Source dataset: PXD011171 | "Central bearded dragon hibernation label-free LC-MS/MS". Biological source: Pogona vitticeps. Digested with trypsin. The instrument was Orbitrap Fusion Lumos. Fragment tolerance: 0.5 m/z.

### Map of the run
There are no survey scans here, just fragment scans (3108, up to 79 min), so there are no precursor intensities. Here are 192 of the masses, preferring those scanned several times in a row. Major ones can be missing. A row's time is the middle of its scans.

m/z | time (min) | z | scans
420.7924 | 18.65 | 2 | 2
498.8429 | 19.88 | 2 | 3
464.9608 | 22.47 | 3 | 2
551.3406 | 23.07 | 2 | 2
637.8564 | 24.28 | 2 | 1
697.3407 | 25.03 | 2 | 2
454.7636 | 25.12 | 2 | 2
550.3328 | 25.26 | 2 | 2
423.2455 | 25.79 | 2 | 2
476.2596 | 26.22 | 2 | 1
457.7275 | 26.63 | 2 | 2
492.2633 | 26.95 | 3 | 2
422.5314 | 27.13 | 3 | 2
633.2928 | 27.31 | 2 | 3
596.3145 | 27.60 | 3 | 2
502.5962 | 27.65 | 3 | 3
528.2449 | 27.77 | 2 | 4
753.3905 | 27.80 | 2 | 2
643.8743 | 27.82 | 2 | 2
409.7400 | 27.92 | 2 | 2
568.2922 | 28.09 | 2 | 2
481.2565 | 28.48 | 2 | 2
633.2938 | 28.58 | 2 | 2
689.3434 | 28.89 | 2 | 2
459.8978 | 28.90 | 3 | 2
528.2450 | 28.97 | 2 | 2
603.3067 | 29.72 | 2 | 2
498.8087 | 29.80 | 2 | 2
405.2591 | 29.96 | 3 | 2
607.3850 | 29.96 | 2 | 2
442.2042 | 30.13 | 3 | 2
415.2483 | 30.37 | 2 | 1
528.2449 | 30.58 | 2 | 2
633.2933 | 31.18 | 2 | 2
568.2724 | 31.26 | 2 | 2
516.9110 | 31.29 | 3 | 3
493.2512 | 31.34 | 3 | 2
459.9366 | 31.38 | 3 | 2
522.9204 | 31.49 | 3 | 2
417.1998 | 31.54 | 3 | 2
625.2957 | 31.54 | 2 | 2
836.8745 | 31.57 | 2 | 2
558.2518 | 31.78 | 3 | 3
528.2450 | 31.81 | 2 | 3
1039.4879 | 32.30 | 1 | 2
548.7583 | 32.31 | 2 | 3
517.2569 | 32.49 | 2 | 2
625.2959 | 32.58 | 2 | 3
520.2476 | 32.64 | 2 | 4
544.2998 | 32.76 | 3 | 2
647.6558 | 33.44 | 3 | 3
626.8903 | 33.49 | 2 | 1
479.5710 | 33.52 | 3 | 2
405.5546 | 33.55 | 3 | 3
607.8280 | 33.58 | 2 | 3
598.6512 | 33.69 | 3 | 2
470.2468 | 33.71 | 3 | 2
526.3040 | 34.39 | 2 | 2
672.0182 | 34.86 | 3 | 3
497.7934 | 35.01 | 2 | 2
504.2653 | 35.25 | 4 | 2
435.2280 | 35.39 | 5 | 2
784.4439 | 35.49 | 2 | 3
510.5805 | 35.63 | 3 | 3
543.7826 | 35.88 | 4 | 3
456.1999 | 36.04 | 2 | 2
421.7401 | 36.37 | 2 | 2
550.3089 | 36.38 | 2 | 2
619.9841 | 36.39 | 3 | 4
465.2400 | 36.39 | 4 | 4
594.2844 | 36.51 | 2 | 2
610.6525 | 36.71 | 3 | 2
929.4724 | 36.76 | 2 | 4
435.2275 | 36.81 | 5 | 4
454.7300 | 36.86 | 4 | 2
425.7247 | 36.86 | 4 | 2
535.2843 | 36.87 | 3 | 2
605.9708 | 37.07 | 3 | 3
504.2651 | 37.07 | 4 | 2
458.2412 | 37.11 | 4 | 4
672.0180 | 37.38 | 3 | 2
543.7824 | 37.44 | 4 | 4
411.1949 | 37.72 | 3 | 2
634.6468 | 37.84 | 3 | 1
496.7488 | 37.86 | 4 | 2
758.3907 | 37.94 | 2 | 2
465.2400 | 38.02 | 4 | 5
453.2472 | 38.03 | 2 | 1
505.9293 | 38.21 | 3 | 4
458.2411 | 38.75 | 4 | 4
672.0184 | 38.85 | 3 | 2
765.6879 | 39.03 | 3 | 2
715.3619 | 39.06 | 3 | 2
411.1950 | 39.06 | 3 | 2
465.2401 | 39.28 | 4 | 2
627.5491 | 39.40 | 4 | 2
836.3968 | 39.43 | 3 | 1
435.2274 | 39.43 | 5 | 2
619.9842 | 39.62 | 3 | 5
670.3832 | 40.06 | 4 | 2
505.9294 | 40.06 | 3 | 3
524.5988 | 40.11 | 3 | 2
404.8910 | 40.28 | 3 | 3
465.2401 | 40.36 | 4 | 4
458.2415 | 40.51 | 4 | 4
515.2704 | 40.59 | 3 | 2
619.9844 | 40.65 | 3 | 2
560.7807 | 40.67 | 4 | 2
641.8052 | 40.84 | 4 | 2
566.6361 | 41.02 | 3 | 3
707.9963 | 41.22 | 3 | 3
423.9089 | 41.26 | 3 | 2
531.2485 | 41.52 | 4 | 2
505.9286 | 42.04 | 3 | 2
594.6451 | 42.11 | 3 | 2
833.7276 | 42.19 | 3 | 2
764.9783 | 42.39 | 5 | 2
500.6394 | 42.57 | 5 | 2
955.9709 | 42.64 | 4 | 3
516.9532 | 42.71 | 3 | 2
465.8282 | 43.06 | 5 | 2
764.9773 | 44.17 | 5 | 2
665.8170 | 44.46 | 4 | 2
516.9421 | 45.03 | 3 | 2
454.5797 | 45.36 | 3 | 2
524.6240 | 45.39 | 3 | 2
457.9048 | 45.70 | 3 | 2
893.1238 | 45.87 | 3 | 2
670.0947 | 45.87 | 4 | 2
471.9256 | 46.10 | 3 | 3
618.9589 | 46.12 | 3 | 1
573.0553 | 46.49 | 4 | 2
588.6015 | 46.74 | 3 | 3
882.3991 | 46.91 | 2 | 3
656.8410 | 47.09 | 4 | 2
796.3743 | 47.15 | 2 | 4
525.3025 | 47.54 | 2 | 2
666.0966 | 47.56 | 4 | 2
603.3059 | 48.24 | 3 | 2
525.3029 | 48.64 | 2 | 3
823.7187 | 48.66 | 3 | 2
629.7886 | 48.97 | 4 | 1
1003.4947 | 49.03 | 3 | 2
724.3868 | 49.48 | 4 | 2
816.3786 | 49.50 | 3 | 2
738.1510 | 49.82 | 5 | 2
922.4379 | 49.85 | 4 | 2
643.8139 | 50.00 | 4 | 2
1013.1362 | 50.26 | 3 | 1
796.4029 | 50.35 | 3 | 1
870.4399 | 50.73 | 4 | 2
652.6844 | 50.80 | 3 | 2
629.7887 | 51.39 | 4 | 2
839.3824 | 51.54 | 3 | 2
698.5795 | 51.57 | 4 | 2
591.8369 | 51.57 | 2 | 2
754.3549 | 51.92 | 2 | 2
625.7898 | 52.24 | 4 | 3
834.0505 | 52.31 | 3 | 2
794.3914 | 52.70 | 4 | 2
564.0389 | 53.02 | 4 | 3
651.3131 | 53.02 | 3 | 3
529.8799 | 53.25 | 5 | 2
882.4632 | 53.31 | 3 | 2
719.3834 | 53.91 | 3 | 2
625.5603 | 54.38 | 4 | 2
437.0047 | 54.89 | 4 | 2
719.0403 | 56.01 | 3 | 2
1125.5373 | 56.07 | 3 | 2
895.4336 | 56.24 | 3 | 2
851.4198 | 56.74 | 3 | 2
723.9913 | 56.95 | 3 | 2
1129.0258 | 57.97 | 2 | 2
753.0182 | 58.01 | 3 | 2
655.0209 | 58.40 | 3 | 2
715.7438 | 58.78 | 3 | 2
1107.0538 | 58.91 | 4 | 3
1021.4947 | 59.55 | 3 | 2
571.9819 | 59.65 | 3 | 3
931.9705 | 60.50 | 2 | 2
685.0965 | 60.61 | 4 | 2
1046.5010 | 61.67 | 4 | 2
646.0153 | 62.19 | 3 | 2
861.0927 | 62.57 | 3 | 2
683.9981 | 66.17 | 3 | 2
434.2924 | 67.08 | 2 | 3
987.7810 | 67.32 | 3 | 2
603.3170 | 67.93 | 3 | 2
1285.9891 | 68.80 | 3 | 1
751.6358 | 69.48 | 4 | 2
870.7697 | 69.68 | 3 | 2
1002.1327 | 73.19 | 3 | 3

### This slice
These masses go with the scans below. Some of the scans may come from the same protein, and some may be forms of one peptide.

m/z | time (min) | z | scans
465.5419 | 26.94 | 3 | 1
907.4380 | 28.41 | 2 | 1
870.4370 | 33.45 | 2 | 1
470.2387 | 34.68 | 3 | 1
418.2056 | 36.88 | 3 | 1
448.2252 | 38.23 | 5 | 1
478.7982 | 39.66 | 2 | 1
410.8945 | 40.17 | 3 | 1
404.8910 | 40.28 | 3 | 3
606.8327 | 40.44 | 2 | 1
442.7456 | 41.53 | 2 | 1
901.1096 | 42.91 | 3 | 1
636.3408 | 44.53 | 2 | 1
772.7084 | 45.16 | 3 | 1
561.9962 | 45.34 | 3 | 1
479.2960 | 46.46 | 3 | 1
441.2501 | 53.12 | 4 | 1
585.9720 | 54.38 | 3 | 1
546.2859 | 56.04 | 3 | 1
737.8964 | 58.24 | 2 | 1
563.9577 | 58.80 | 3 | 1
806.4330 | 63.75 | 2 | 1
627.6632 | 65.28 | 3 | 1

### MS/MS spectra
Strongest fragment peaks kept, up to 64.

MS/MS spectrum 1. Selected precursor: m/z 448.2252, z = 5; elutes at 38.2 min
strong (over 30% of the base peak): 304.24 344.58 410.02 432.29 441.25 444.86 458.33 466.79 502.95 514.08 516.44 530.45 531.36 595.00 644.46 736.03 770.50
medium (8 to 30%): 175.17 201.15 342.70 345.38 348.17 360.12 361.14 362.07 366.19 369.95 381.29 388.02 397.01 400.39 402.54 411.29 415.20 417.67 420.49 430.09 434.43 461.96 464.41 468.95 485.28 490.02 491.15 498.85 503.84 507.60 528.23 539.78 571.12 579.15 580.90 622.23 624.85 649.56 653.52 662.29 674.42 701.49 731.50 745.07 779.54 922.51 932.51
First choice: EVHHHNWHEVNSSLVKER (99%)
Explained peaks:
ion	m/z
y(1)	175.17
a(2)	201.15
y(2)	304.24
y(9)^3	344.58
b(3)-H2O	348.17
b(3)	366.19
y(7)^2	410.02
y(3)	432.29
precursor-H2O^5	444.86
y(8)^2	466.79
b(4)-H2O	485.28
b(12)^3	502.95
y(9)^2	516.44
y(4)	531.36
y(10)^2	580.90
b(9)-H2O^2	595.00
y(5)	644.46
y(11)^2	649.56
b(10)^2	653.52
b(11)-H2O^2	701.49
y(6)	731.50
y(8)	932.51

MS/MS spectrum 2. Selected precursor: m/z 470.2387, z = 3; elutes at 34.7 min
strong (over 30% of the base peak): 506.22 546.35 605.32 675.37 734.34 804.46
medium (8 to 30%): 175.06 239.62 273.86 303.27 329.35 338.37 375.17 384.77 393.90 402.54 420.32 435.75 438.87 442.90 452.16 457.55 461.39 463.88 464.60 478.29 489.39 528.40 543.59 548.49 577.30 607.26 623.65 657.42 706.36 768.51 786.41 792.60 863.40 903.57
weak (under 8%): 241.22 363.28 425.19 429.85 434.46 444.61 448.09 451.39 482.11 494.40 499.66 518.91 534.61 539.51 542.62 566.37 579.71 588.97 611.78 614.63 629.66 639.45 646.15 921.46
First choice: RMSMVEEGSVKR (99%)
Explained peaks:
ion	m/z
y(1)	175.06
y(5)^2	273.86
y(2)	303.27
y(6)-H2O^2	329.35
y(6)^2	338.37
b(3)	375.17
y(7)-H2O^2	393.90
precursor-H2O^3	464.60
a(4)	478.29
y(4)	489.39
b(4)	506.22
y(5)	546.35
a(5)	577.30
b(5)	605.32
y(6)-H2O	657.42
y(6)	675.37
b(6)	734.34
y(7)-H2O	786.41
y(7)	804.46
b(7)	863.40
y(8)	903.57

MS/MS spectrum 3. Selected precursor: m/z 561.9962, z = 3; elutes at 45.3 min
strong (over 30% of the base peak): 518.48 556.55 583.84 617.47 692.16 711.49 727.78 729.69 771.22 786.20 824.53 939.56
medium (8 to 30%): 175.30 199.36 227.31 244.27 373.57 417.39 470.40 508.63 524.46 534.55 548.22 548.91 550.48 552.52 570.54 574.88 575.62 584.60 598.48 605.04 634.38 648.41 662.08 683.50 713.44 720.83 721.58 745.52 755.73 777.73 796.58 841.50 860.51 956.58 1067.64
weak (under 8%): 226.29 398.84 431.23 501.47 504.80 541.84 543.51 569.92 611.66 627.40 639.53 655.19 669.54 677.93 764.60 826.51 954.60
First choice: LLAREQLDKVTIER (99%)
Explained peaks:
ion	m/z
y(1)	175.30
b(2)	227.31
y(6)^2	373.57
y(3)	417.39
b(8)^2	470.40
y(4)	518.48
y(13)^3	524.46
b(9)^2	534.55
b(10)-H2O^2	574.88
b(10)^2	583.84
y(5)	617.47
b(11)^2	634.38
a(6)	683.50
b(6)	711.49
y(12)^2	729.69
y(6)	745.52
b(13)^2	755.73
y(13)^2	786.20
b(7)	824.53
y(7)	860.51
b(8)	939.56
y(8)-NH3	956.58
b(9)	1067.64

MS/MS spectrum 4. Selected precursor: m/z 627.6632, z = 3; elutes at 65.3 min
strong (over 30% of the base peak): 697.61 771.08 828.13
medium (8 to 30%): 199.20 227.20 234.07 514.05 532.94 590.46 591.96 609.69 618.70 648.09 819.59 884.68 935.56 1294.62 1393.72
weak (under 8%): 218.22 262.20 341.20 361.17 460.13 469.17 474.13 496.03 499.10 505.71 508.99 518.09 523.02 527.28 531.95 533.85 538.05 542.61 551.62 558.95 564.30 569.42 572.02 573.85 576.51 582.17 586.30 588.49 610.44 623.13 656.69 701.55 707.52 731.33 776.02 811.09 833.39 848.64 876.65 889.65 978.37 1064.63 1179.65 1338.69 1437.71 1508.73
First choice: LLNFVDDESFIRDVAK (99%)
Explained peaks:
ion	m/z
a(2)	199.20
y(2)	218.22
b(2)	227.20
b(3)	341.20
y(9)^2	532.94
b(5)-H2O	569.42
y(5)	588.49
y(10)^2	590.46
y(11)^2	648.09
y(12)^2	697.61
y(6)	701.55
y(13)^2	771.08
y(14)^2	828.13
y(7)	848.64
y(15)^2	884.68
y(8)	935.56
y(9)	1064.63
y(10)	1179.65
y(11)	1294.62
y(12)	1393.72

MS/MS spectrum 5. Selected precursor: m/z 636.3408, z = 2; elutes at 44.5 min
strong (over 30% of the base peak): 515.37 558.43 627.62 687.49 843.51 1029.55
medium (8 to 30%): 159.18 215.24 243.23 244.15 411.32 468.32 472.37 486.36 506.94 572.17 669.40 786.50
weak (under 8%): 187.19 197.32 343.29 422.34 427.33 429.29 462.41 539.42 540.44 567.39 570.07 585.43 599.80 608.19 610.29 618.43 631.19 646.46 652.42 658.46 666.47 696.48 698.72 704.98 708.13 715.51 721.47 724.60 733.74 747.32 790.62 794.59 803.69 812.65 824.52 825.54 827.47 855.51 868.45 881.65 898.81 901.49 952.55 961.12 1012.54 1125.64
First choice: EIWGVEPSRAK (99%)
Explained peaks:
ion	m/z
immonium W	159.18
a(2)	215.24
b(2)	243.23
b(3)-H2O	411.32
y(8)^2	422.34
b(3)	429.29
b(4)-H2O	468.32
b(4)	486.36
y(9)^2	515.37
y(5)-H2O	540.44
y(5)	558.43
b(5)-H2O	567.39
y(10)^2	572.17
b(5)	585.43
precursor-H2O^2	627.62
y(6)-H2O	669.40
y(6)	687.49
b(6)-H2O	696.48
y(7)	786.50
y(8)-H2O	825.54
y(8)	843.51
y(9)-NH3	1012.54
y(9)	1029.55
b(10)	1125.64

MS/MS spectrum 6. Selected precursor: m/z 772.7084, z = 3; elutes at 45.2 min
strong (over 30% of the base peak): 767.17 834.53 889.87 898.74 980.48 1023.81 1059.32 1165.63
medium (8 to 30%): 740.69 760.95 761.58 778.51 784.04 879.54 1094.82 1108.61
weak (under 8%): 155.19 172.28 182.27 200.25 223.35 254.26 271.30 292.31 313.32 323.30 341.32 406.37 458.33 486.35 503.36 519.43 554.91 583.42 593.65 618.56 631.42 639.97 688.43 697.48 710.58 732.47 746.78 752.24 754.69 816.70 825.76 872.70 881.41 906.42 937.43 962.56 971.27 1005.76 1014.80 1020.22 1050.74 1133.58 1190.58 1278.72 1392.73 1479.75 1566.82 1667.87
First choice: QAASYQTSSNLGKTTC[+57.0215]VLC[+57.0215]AR (99%)
Explained peaks:
ion	m/z
a(2)	172.28
b(2)-H2O	182.27
b(2)	200.25
b(3)-NH3	254.26
b(3)	271.30
b(4)-NH3	341.32
y(3)	406.37
b(5)-H2O	503.36
y(4)	519.43
y(9)^2	554.91
y(10)^2	583.42
y(5)	618.56
y(11)^2	639.97
b(14)-H2O^2	710.58
b(7)-H2O	732.47
y(13)^2	740.69
b(15)-H2O^2	760.95
precursor-H2O^3	767.17
y(6)	778.51
y(14)^2	784.04
y(15)^2	834.53
y(7)	879.54
y(16)^2	898.74
b(9)-H2O	906.42
y(8)-H2O	962.56
y(8)	980.48
y(18)^2	1023.81
y(19)^2	1059.32
y(20)^2	1094.82
y(9)	1108.61
b(11)-H2O	1133.58
y(10)	1165.63
b(12)-H2O	1190.58
y(11)	1278.72
y(12)	1392.73
y(13)	1479.75
y(14)	1566.82
y(15)	1667.87

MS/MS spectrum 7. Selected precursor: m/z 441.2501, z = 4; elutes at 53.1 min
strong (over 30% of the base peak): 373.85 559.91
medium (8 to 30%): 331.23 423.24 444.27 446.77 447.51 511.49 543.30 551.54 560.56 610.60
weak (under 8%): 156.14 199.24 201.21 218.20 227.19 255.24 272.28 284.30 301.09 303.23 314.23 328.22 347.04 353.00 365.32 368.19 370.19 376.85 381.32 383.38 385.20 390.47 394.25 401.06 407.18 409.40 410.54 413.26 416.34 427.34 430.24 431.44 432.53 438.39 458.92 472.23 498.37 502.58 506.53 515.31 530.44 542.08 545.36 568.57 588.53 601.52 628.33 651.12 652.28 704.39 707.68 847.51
First choice: C[+57.0215]GLLVTPELTRLHPR (99%)
Explained peaks:
ion	m/z
b(2)	218.20
y(2)	272.28
a(3)	303.23
b(3)	331.23
y(9)^3	373.85
y(3)	409.40
b(4)	444.27
y(7)^2	446.77
y(8)^2	511.49
b(5)	543.30
y(9)^2	559.91
y(10)^2	610.60

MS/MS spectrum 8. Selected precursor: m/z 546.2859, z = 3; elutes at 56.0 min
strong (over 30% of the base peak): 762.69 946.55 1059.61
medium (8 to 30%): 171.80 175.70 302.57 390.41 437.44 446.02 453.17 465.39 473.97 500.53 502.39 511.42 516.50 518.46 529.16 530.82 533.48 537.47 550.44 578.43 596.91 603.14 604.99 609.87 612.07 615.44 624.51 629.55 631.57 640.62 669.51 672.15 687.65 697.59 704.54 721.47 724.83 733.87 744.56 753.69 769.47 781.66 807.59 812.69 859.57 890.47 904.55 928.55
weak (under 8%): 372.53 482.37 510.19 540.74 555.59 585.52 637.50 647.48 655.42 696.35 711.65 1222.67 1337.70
First choice: IGEDYISDLDQLKK (99%)
Explained peaks:
ion	m/z
y(8)^2	473.97
y(4)	516.50
precursor-H2O^3	540.74
b(5)	578.43
y(10)^2	612.07
y(5)	631.57
y(11)^2	669.51
y(12)^2	733.87
y(6)	744.56
y(13)^2	762.69
y(7)	859.57
y(8)	946.55
y(9)	1059.61
y(10)	1222.67
y(11)	1337.70

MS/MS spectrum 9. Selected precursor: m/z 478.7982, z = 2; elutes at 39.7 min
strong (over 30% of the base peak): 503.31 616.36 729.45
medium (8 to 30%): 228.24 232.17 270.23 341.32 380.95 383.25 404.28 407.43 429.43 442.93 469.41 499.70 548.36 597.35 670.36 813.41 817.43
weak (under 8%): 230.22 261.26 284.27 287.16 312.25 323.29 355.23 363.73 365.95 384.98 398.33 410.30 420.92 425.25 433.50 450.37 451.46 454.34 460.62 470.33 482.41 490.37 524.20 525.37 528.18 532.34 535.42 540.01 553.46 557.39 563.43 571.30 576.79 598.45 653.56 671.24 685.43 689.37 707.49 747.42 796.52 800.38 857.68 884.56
First choice: VKLIVGDGR (95%)
Explained peaks:
ion	m/z
b(2)	228.24
y(2)	232.17
b(3)-H2O	323.29
b(3)	341.32
y(4)	404.28
y(8)^2	429.43
b(4)	454.34
y(5)	503.31
b(5)-H2O	535.42
b(5)	553.46
y(6)	616.36
b(7)-H2O	707.49
y(7)	729.45

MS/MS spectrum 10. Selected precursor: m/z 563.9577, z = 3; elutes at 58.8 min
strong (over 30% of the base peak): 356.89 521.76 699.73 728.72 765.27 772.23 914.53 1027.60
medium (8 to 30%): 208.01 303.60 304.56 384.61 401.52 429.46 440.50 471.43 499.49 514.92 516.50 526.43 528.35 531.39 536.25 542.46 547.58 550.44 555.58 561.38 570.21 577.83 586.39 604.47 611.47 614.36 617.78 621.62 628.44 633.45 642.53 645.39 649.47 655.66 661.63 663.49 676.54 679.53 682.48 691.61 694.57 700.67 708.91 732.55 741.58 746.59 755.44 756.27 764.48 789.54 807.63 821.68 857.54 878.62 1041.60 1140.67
First choice: FSGGSNILGYYIDKR (99%)
Explained peaks:
ion	m/z
y(6)^2	429.46
y(4)	531.39
b(6)	550.44
b(7)	663.49
y(5) or b(13)^2	694.57
y(12)^2	699.73
y(13)^2	728.72
y(14)^2	772.23
y(6)	857.54
y(7)	914.53
y(8)	1027.60
y(9)	1140.67

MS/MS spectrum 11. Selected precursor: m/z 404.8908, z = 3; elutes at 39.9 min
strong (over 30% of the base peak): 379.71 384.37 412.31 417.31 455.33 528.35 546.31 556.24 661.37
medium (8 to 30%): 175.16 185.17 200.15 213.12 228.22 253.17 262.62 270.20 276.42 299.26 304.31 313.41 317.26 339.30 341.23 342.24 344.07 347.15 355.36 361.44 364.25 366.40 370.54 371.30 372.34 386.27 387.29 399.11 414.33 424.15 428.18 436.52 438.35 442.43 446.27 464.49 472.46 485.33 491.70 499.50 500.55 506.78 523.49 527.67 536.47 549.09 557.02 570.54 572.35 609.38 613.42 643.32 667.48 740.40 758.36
First choice: AKLAAPDELRE (99%)
Explained peaks:
ion	m/z
b(2)	200.15
b(5)^2	228.22
y(2)	304.31
y(6)^2	379.71
b(4)	384.37
y(3)	417.31
b(5) or b(9)^2	455.33
y(4)-H2O	528.35
y(4)	546.31
y(5)	661.37
b(7)	667.48
y(6)	758.36

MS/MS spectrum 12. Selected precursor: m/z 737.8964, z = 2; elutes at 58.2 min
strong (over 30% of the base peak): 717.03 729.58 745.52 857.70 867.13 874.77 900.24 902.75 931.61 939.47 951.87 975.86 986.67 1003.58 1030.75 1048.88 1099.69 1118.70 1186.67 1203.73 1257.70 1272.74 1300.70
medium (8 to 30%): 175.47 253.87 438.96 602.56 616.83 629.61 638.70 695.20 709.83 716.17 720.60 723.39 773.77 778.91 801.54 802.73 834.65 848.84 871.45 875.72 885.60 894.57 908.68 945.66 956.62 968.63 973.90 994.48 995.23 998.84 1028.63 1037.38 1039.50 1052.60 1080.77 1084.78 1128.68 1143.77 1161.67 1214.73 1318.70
First choice: SLASLEEELRTAR (99%)
Explained peaks:
ion	m/z
y(10)^2	602.56
y(6)	745.52
y(8)	1003.58
b(10)	1128.68
y(10)	1203.73
b(12)	1300.70

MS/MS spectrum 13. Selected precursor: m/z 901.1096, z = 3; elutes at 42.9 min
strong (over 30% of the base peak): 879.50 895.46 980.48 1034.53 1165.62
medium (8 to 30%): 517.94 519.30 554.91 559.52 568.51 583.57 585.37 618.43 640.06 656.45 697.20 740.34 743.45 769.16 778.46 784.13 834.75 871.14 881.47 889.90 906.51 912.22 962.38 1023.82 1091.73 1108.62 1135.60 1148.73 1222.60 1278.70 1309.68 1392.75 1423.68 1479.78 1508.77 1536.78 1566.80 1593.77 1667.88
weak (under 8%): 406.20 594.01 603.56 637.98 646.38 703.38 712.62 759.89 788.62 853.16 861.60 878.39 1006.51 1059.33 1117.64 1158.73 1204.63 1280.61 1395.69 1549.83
Compared with scan 6, this peptide measures about 385.20 Da heavier. Recurring here: scan 6's y(13), y(13)^2, y(14), y(14)^2, y(15), y(15)^2, y(18)^2 and y(19)^2. Moved by the same mass: scan 6's b(2) to 585.37 (b(6) here), b(3) to 656.45 (b(7) here).
First choice: AASRQAASYQTSSNLGKTTC[+57.0215]VLC[+57.0215]AR (99%)
Explained peaks:
ion	m/z
y(3)	406.20
b(10)^2	517.94
y(4)	519.30
y(9)^2	554.91
b(11)^2	568.51
y(10)^2	583.57
b(6)	585.37
y(5)	618.43
y(11)^2	640.06
b(13)-H2O^2	646.38
b(7)	656.45
y(12)^2	697.20
b(14)-H2O^2	703.38
b(14)^2	712.62
y(13)^2	740.34
b(8)	743.45
b(15)-H2O^2	759.89
b(15)^2	769.16
y(6)	778.46
y(14)^2	784.13
b(16)-H2O^2	788.62
y(15)^2	834.75
b(17)^2	861.60
y(7)	879.50
precursor-H2O^3	895.46
b(9)	906.51
b(18)^2	912.22
y(8)	980.48
a(10)	1006.51
y(18)^2	1023.82
b(10)	1034.53
y(19)^2	1059.33
y(9)	1108.62
b(11)-H2O	1117.64
b(11)	1135.60
b(22)^2	1148.73
y(21)^2	1158.73
y(10)	1165.62
b(12)-H2O	1204.63
b(12)	1222.60
y(11)	1278.70
y(23)^2	1280.61
b(13)	1309.68
y(12)	1392.75
b(14)	1423.68
y(13)	1479.78
b(15)	1536.78
y(14)-NH3	1549.83
y(14)	1566.80
b(16)	1593.77
y(15)	1667.88

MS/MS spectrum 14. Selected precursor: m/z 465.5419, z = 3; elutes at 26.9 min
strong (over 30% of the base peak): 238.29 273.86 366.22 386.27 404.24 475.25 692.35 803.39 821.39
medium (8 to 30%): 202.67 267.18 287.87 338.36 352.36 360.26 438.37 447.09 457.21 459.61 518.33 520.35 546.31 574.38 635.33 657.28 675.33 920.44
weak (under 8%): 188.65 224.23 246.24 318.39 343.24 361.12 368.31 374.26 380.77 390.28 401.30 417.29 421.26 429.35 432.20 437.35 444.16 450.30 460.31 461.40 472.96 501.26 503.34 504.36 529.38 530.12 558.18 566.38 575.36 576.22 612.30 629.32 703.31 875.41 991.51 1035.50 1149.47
First choice: HEHAVEGDC[+57.0215]NVK (99%)
Explained peaks:
ion	m/z
b(3)^2	202.67
b(4)^2	238.29
y(2)	246.24
b(2)	267.18
b(5)^2	287.87
b(6)^2	352.36
y(3)	360.26
b(7)^2	380.77
b(3)-H2O	386.27
b(3)	404.24
b(8)^2	438.37
b(4)-H2O	457.21
precursor-H2O^3	459.61
b(4)	475.25
y(4)-NH3	503.34
b(9)^2	518.33
y(4)	520.35
a(5)	546.31
b(5)	574.38
y(11)^2	629.32
y(5)	635.33
y(6)-NH3 or a(6)	675.33
y(6)	692.35
b(6)	703.31
y(7)	821.39
b(8)	875.41
y(8)	920.44
y(9)	991.51
b(9)	1035.50
b(10)	1149.47

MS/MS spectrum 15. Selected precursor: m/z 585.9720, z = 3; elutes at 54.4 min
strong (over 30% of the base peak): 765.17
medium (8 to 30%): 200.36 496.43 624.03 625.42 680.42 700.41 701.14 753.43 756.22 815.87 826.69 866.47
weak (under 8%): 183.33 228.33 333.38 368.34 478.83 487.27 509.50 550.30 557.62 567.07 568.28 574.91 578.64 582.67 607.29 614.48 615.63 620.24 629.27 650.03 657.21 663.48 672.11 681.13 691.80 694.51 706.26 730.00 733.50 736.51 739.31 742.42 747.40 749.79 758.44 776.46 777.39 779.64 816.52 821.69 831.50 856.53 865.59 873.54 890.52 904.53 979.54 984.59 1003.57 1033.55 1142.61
First choice: NIETRYLLQEYSAR (99%)
Explained peaks:
ion	m/z
y(3)	333.38
y(4)	496.43
y(5)-H2O	607.29
b(5)	614.48
b(5) iso1	615.63
y(5)	625.42
y(10)^2	650.03
y(11)^2	700.41
y(6)	753.43
b(12)^2 or y(12)-H2O^2	756.22
y(12)^2	765.17
y(7)	866.47
b(7)-NH3	873.54
b(7)	890.52
y(8)	979.54
b(8)	1003.57
y(9)	1142.61

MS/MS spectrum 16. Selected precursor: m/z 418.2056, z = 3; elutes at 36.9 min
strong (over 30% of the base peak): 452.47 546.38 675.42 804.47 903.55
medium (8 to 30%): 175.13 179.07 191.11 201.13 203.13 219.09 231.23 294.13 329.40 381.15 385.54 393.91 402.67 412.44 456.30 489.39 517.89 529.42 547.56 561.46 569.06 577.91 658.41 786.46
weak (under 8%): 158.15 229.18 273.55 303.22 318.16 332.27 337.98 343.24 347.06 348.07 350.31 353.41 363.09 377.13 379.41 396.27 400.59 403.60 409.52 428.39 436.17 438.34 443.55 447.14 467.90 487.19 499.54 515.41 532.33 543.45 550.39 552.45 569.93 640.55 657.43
Relative to scan 2, the neutral mass is about 156.10 Da lighter. The peaks in common include scan 2's y(1), y(2), y(4), y(5), y(6), y(7) and y(8). Moved by the same mass: that scan's b(3) to 219.09 (b(2) here), b(4) to 350.31 (b(3) here).
First choice: MSMVEEGSVKR (99%)
Explained peaks:
ion	m/z
y(1)-NH3	158.15
y(1)	175.13
a(2)	191.11
b(2)-H2O	201.13
b(2)	219.09
y(2)	303.22
y(6)-H2O^2	329.40
b(3)	350.31
y(7)-H2O^2	393.91
y(7)^2	402.67
precursor-H2O^3	412.44
y(8)^2	452.47
y(4)	489.39
y(9)^2	517.89
y(5)	546.38
y(5) iso1	547.56
y(10)^2	561.46
y(6)-H2O	657.43
y(6)-NH3	658.41
y(6)	675.42
y(7)-H2O	786.46
y(7)	804.47
y(8)	903.55

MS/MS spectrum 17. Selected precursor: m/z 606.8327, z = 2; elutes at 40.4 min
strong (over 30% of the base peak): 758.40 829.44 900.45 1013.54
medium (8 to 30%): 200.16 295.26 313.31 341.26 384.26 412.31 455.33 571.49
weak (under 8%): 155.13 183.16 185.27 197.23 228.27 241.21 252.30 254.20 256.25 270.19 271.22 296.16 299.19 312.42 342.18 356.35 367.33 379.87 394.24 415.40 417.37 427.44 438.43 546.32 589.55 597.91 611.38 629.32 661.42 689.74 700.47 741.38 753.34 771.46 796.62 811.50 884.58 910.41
The same neutral mass as scan 11, at another charge. The peaks in common include that scan's b(2), b(4), y(3), y(4), y(5) and y(6).
First choice: AKLAAPDELRE (99%)
Explained peaks:
ion	m/z
b(2)	200.16
b(3)-H2O	295.26
b(3)	313.31
b(4)	384.26
y(7)^2	415.40
y(3)	417.37
a(5)	427.44
b(5)-NH3	438.43
b(5)	455.33
y(4)	546.32
y(10)^2	571.49
y(5)	661.42
y(6)-NH3	741.38
y(6)	758.40
y(7)	829.44
y(8)	900.45
y(9)	1013.54

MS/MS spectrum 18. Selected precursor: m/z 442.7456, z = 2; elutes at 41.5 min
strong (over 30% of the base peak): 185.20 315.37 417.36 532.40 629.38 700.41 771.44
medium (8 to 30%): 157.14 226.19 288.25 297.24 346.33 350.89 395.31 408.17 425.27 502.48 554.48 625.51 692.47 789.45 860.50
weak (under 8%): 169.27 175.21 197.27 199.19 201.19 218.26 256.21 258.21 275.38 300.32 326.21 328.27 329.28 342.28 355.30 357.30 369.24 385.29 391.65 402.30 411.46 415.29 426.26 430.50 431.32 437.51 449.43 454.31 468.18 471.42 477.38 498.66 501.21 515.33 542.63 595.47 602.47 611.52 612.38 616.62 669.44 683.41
First choice: LAAPDELR (99%)
Explained peaks:
ion	m/z
a(2) or y(1)-H2O	157.14
y(1)	175.21
b(2)	185.20
b(3)	256.21
y(2)	288.25
y(5)^2	315.37
y(6)^2	350.89
y(3)	417.36
y(4)-NH3	515.33
y(4)	532.40
y(5)-NH3	612.38
y(5)	629.38
y(6)-NH3	683.41
b(7)-H2O	692.47
y(6)	700.41
y(7)	771.44

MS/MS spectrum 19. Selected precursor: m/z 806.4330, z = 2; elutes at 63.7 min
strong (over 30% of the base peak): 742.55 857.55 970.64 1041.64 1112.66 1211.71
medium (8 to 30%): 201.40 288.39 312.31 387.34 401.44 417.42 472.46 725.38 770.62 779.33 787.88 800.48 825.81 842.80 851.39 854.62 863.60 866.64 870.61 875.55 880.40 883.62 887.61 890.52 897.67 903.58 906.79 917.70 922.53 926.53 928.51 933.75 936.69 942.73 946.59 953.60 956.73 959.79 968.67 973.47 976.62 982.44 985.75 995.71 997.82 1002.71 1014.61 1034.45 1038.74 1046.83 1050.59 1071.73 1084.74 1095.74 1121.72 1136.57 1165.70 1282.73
First choice: ISEAVAALDPLDLER (99%)
Explained peaks:
ion	m/z
b(2)	201.40
b(3)-H2O	312.31
b(4)	401.44
y(3)	417.42
a(5)	472.46
y(6)	742.55
y(7)	857.55
b(9)	870.61
y(8)-NH3	953.60
y(8)	970.64
y(9)	1041.64
y(10)	1112.66
y(11)	1211.71
y(12)	1282.73

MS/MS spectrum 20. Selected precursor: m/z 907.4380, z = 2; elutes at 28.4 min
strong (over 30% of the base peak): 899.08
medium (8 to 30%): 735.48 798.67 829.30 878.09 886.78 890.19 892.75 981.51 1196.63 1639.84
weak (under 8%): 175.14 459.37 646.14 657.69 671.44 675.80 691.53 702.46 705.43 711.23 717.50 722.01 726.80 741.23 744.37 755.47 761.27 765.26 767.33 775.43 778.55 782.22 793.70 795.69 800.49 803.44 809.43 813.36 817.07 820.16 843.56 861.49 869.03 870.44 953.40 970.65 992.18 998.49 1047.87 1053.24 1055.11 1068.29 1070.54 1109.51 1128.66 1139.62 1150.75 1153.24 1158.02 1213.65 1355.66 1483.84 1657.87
First choice: SQEQKSQHWSEQRR (99%)
Explained peaks:
ion	m/z
y(1)	175.14
y(3)	459.37
y(11)^2	735.48
y(6)-H2O	843.56
y(6)	861.49
b(8)	953.40
y(7)-NH3	981.51
y(7)	998.49
y(8)-NH3	1109.51
b(9)	1139.62
y(9)-NH3	1196.63
y(9)	1213.65
b(11)	1355.66
b(12)	1483.84
b(13)	1639.84

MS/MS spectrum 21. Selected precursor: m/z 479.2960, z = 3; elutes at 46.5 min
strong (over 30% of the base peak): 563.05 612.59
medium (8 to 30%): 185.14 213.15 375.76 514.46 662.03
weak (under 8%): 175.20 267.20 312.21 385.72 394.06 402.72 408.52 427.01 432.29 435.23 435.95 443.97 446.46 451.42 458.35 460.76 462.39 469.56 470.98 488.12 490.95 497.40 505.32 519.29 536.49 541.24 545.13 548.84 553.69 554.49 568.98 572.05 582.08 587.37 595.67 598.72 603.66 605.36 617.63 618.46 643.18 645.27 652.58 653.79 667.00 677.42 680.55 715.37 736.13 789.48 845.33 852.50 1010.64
First choice: IVVPSAPGRIVATR (99%)
Explained peaks:
ion	m/z
a(2)	185.14
b(2)	213.15
y(11)^3	375.76
y(9)^2	470.98
y(10)^2	514.46
y(11)^2	563.05
y(12)^2	612.59
y(13)^2	662.03
y(8)-NH3	852.50

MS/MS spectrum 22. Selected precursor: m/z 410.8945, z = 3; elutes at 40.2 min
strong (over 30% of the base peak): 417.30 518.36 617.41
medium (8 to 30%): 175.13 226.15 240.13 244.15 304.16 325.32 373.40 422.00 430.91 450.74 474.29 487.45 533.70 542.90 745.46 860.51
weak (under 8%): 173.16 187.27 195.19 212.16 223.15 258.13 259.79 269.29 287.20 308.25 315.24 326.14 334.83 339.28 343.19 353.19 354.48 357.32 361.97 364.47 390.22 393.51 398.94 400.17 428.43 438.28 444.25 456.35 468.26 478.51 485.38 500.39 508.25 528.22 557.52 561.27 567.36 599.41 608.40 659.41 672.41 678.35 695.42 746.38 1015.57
Compared with scan 3, the neutral mass is about 453.31 Da lighter. Recurring here: scan 3's y(1), y(3), y(4), y(5), y(6), y(6)^2 and y(7). Shifted by that mass, divided by the ion's charge: scan 3's b(6) to 258.13 (b(2) here), b(10)^2 to 357.32 (b(6)^2 here).
First choice: EQLDKVTIER (99%)
Explained peaks:
ion	m/z
y(1)	175.13
b(2)-H2O	240.13
b(2)	258.13
y(2)-NH3	287.20
y(2)	304.16
y(8)^3	325.32
a(3)	343.19
b(3)-H2O	353.19
b(6)^2	357.32
y(6)^2	373.40
y(3)	417.30
y(7)-H2O^2	422.00
y(7)^2	430.91
b(4)-H2O	468.26
y(8)^2	487.45
y(4)-H2O	500.39
y(4)	518.36
y(5)-H2O	599.41
y(5)	617.41
b(6)-H2O	695.42
y(6)	745.46
y(6) iso1	746.38
y(7)	860.51

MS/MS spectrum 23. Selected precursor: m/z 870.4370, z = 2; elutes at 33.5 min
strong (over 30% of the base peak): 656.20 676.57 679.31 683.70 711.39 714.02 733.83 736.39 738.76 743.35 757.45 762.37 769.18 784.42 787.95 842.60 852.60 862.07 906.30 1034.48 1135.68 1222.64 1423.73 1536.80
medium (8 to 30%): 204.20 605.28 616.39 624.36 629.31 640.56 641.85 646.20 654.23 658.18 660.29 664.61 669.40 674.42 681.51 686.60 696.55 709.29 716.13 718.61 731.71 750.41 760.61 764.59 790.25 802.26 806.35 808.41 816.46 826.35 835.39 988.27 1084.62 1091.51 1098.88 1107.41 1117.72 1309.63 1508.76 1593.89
Compared with scan 13, this peptide measures about 961.45 Da lighter. Shared peaks include scan 13's b(10), b(11), b(12), b(13), b(14), b(15), b(15)^2 and b(16). Moved by the same mass: that scan's y(10) to 204.20 (y(2) here), y(14) to 605.28 (y(6) here).
First choice: AASRQAASYQTSSNLGK (99%)
Explained peaks:
ion	m/z
y(2)	204.20
y(6)	605.28
b(7)	656.20
b(8)	743.35
b(15)^2	769.18
y(8)-H2O	816.46
b(9)	906.30
b(10)	1034.48
y(10)	1084.62
b(11)-H2O	1117.72
b(11)	1135.68
b(12)	1222.64
b(13)	1309.63
b(14)	1423.73
a(15)	1508.76
b(15)	1536.80
b(16)	1593.89

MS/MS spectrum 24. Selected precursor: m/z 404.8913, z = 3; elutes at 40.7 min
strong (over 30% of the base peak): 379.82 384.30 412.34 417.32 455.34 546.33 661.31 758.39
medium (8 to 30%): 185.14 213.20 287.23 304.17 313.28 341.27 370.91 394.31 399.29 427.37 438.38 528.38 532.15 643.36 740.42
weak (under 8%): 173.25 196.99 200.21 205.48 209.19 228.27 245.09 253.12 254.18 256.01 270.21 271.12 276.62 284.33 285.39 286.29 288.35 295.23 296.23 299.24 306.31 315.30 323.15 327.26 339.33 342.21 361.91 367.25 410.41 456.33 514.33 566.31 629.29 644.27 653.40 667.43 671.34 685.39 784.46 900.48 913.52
Same neutral mass as scan 17, in a different charge state and at about the same time. The peaks in common include scan 17's b(2), b(3), b(4), y(3), y(4), y(5), y(6) and y(8).
First choice: AKLAAPDELRE (99%)
Explained peaks:
ion	m/z
b(2)	200.21
y(3)^2	209.19
b(5)^2	228.27
y(2)-NH3	287.23
b(3)-H2O	295.23
y(2)	304.17
b(3)	313.28
b(4)-NH3	367.25
y(6)-H2O^2	370.91
y(6)^2	379.82
b(4)	384.30
y(3)	417.32
a(5)	427.37
b(5) or b(9)^2	455.34
y(4)-H2O	528.38
y(4)	546.33
y(5)-H2O	643.36
y(5)-H2O iso1	644.27
y(5)	661.31
b(7)	667.43
y(6)-H2O	740.42
y(6)	758.39
y(8)	900.48

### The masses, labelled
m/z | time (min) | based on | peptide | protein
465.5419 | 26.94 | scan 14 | HEHAVEGDC[+57.0215]NVK | AHSG
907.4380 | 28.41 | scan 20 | SQEQKSQHWSEQRR | MYOM2
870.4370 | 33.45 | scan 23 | AASRQAASYQTSSNLGK | MYOM2
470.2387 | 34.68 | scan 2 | RMSMVEEGSVKR | PYGM
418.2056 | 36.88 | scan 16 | MSMVEEGSVKR | PYGM
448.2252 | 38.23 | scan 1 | EVHHHNWHEVNSSLVKER | MYOM2
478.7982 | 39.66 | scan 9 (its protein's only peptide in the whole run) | VKLIVGDGR | PCMT1 (rests on one peptide)
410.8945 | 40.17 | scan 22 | EQLDKVTIER | MYOM2
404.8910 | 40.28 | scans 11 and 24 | AKLAAPDELRE | PYGM
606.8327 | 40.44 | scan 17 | AKLAAPDELRE | PYGM
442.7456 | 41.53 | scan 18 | LAAPDELR | PYGM
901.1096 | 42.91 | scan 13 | AASRQAASYQTSSNLGKTTC[+57.0215]VLC[+57.0215]AR | MYOM2
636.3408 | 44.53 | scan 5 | EIWGVEPSRAK | PYGM
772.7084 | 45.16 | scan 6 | QAASYQTSSNLGKTTC[+57.0215]VLC[+57.0215]AR | MYOM2
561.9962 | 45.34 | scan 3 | LLAREQLDKVTIER | MYOM2
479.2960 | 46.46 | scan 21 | IVVPSAPGRIVATR | MYOM2
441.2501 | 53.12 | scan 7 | C[+57.0215]GLLVTPELTRLHPR | MYOM2
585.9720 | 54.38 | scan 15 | NIETRYLLQEYSAR | MYOM2
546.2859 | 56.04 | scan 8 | IGEDYISDLDQLKK | PYGM
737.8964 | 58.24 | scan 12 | SLASLEEELRTAR | MYOM2
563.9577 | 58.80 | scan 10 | FSGGSNILGYYIDKR | MYOM2
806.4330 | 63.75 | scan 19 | ISEAVAALDPLDLER | MYOM2
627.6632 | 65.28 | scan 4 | LLNFVDDESFIRDVAK | PYGM

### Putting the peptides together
- Scans 1, 3, 6, 7, 10, 12, 13, 15, 19, 20, 21, 22 and 23: 13 peptides of Myomesin-2 (MYOM2, A0A6J0SPQ0). These scans cover residues 22-35, 37-61, 80-93, 99-125, 291-305, 463-477, 601-614 and 728-760 of its 1454 residues.
- Scans 2, 4, 5, 8, 11, 16, 17, 18 and 24: 7 peptides of Alpha-1,4 glucan phosphorylase (PYGM, A0A6J0UG01). These scans cover residues 428-439, 508-537 and 824-843 of its 843 residues.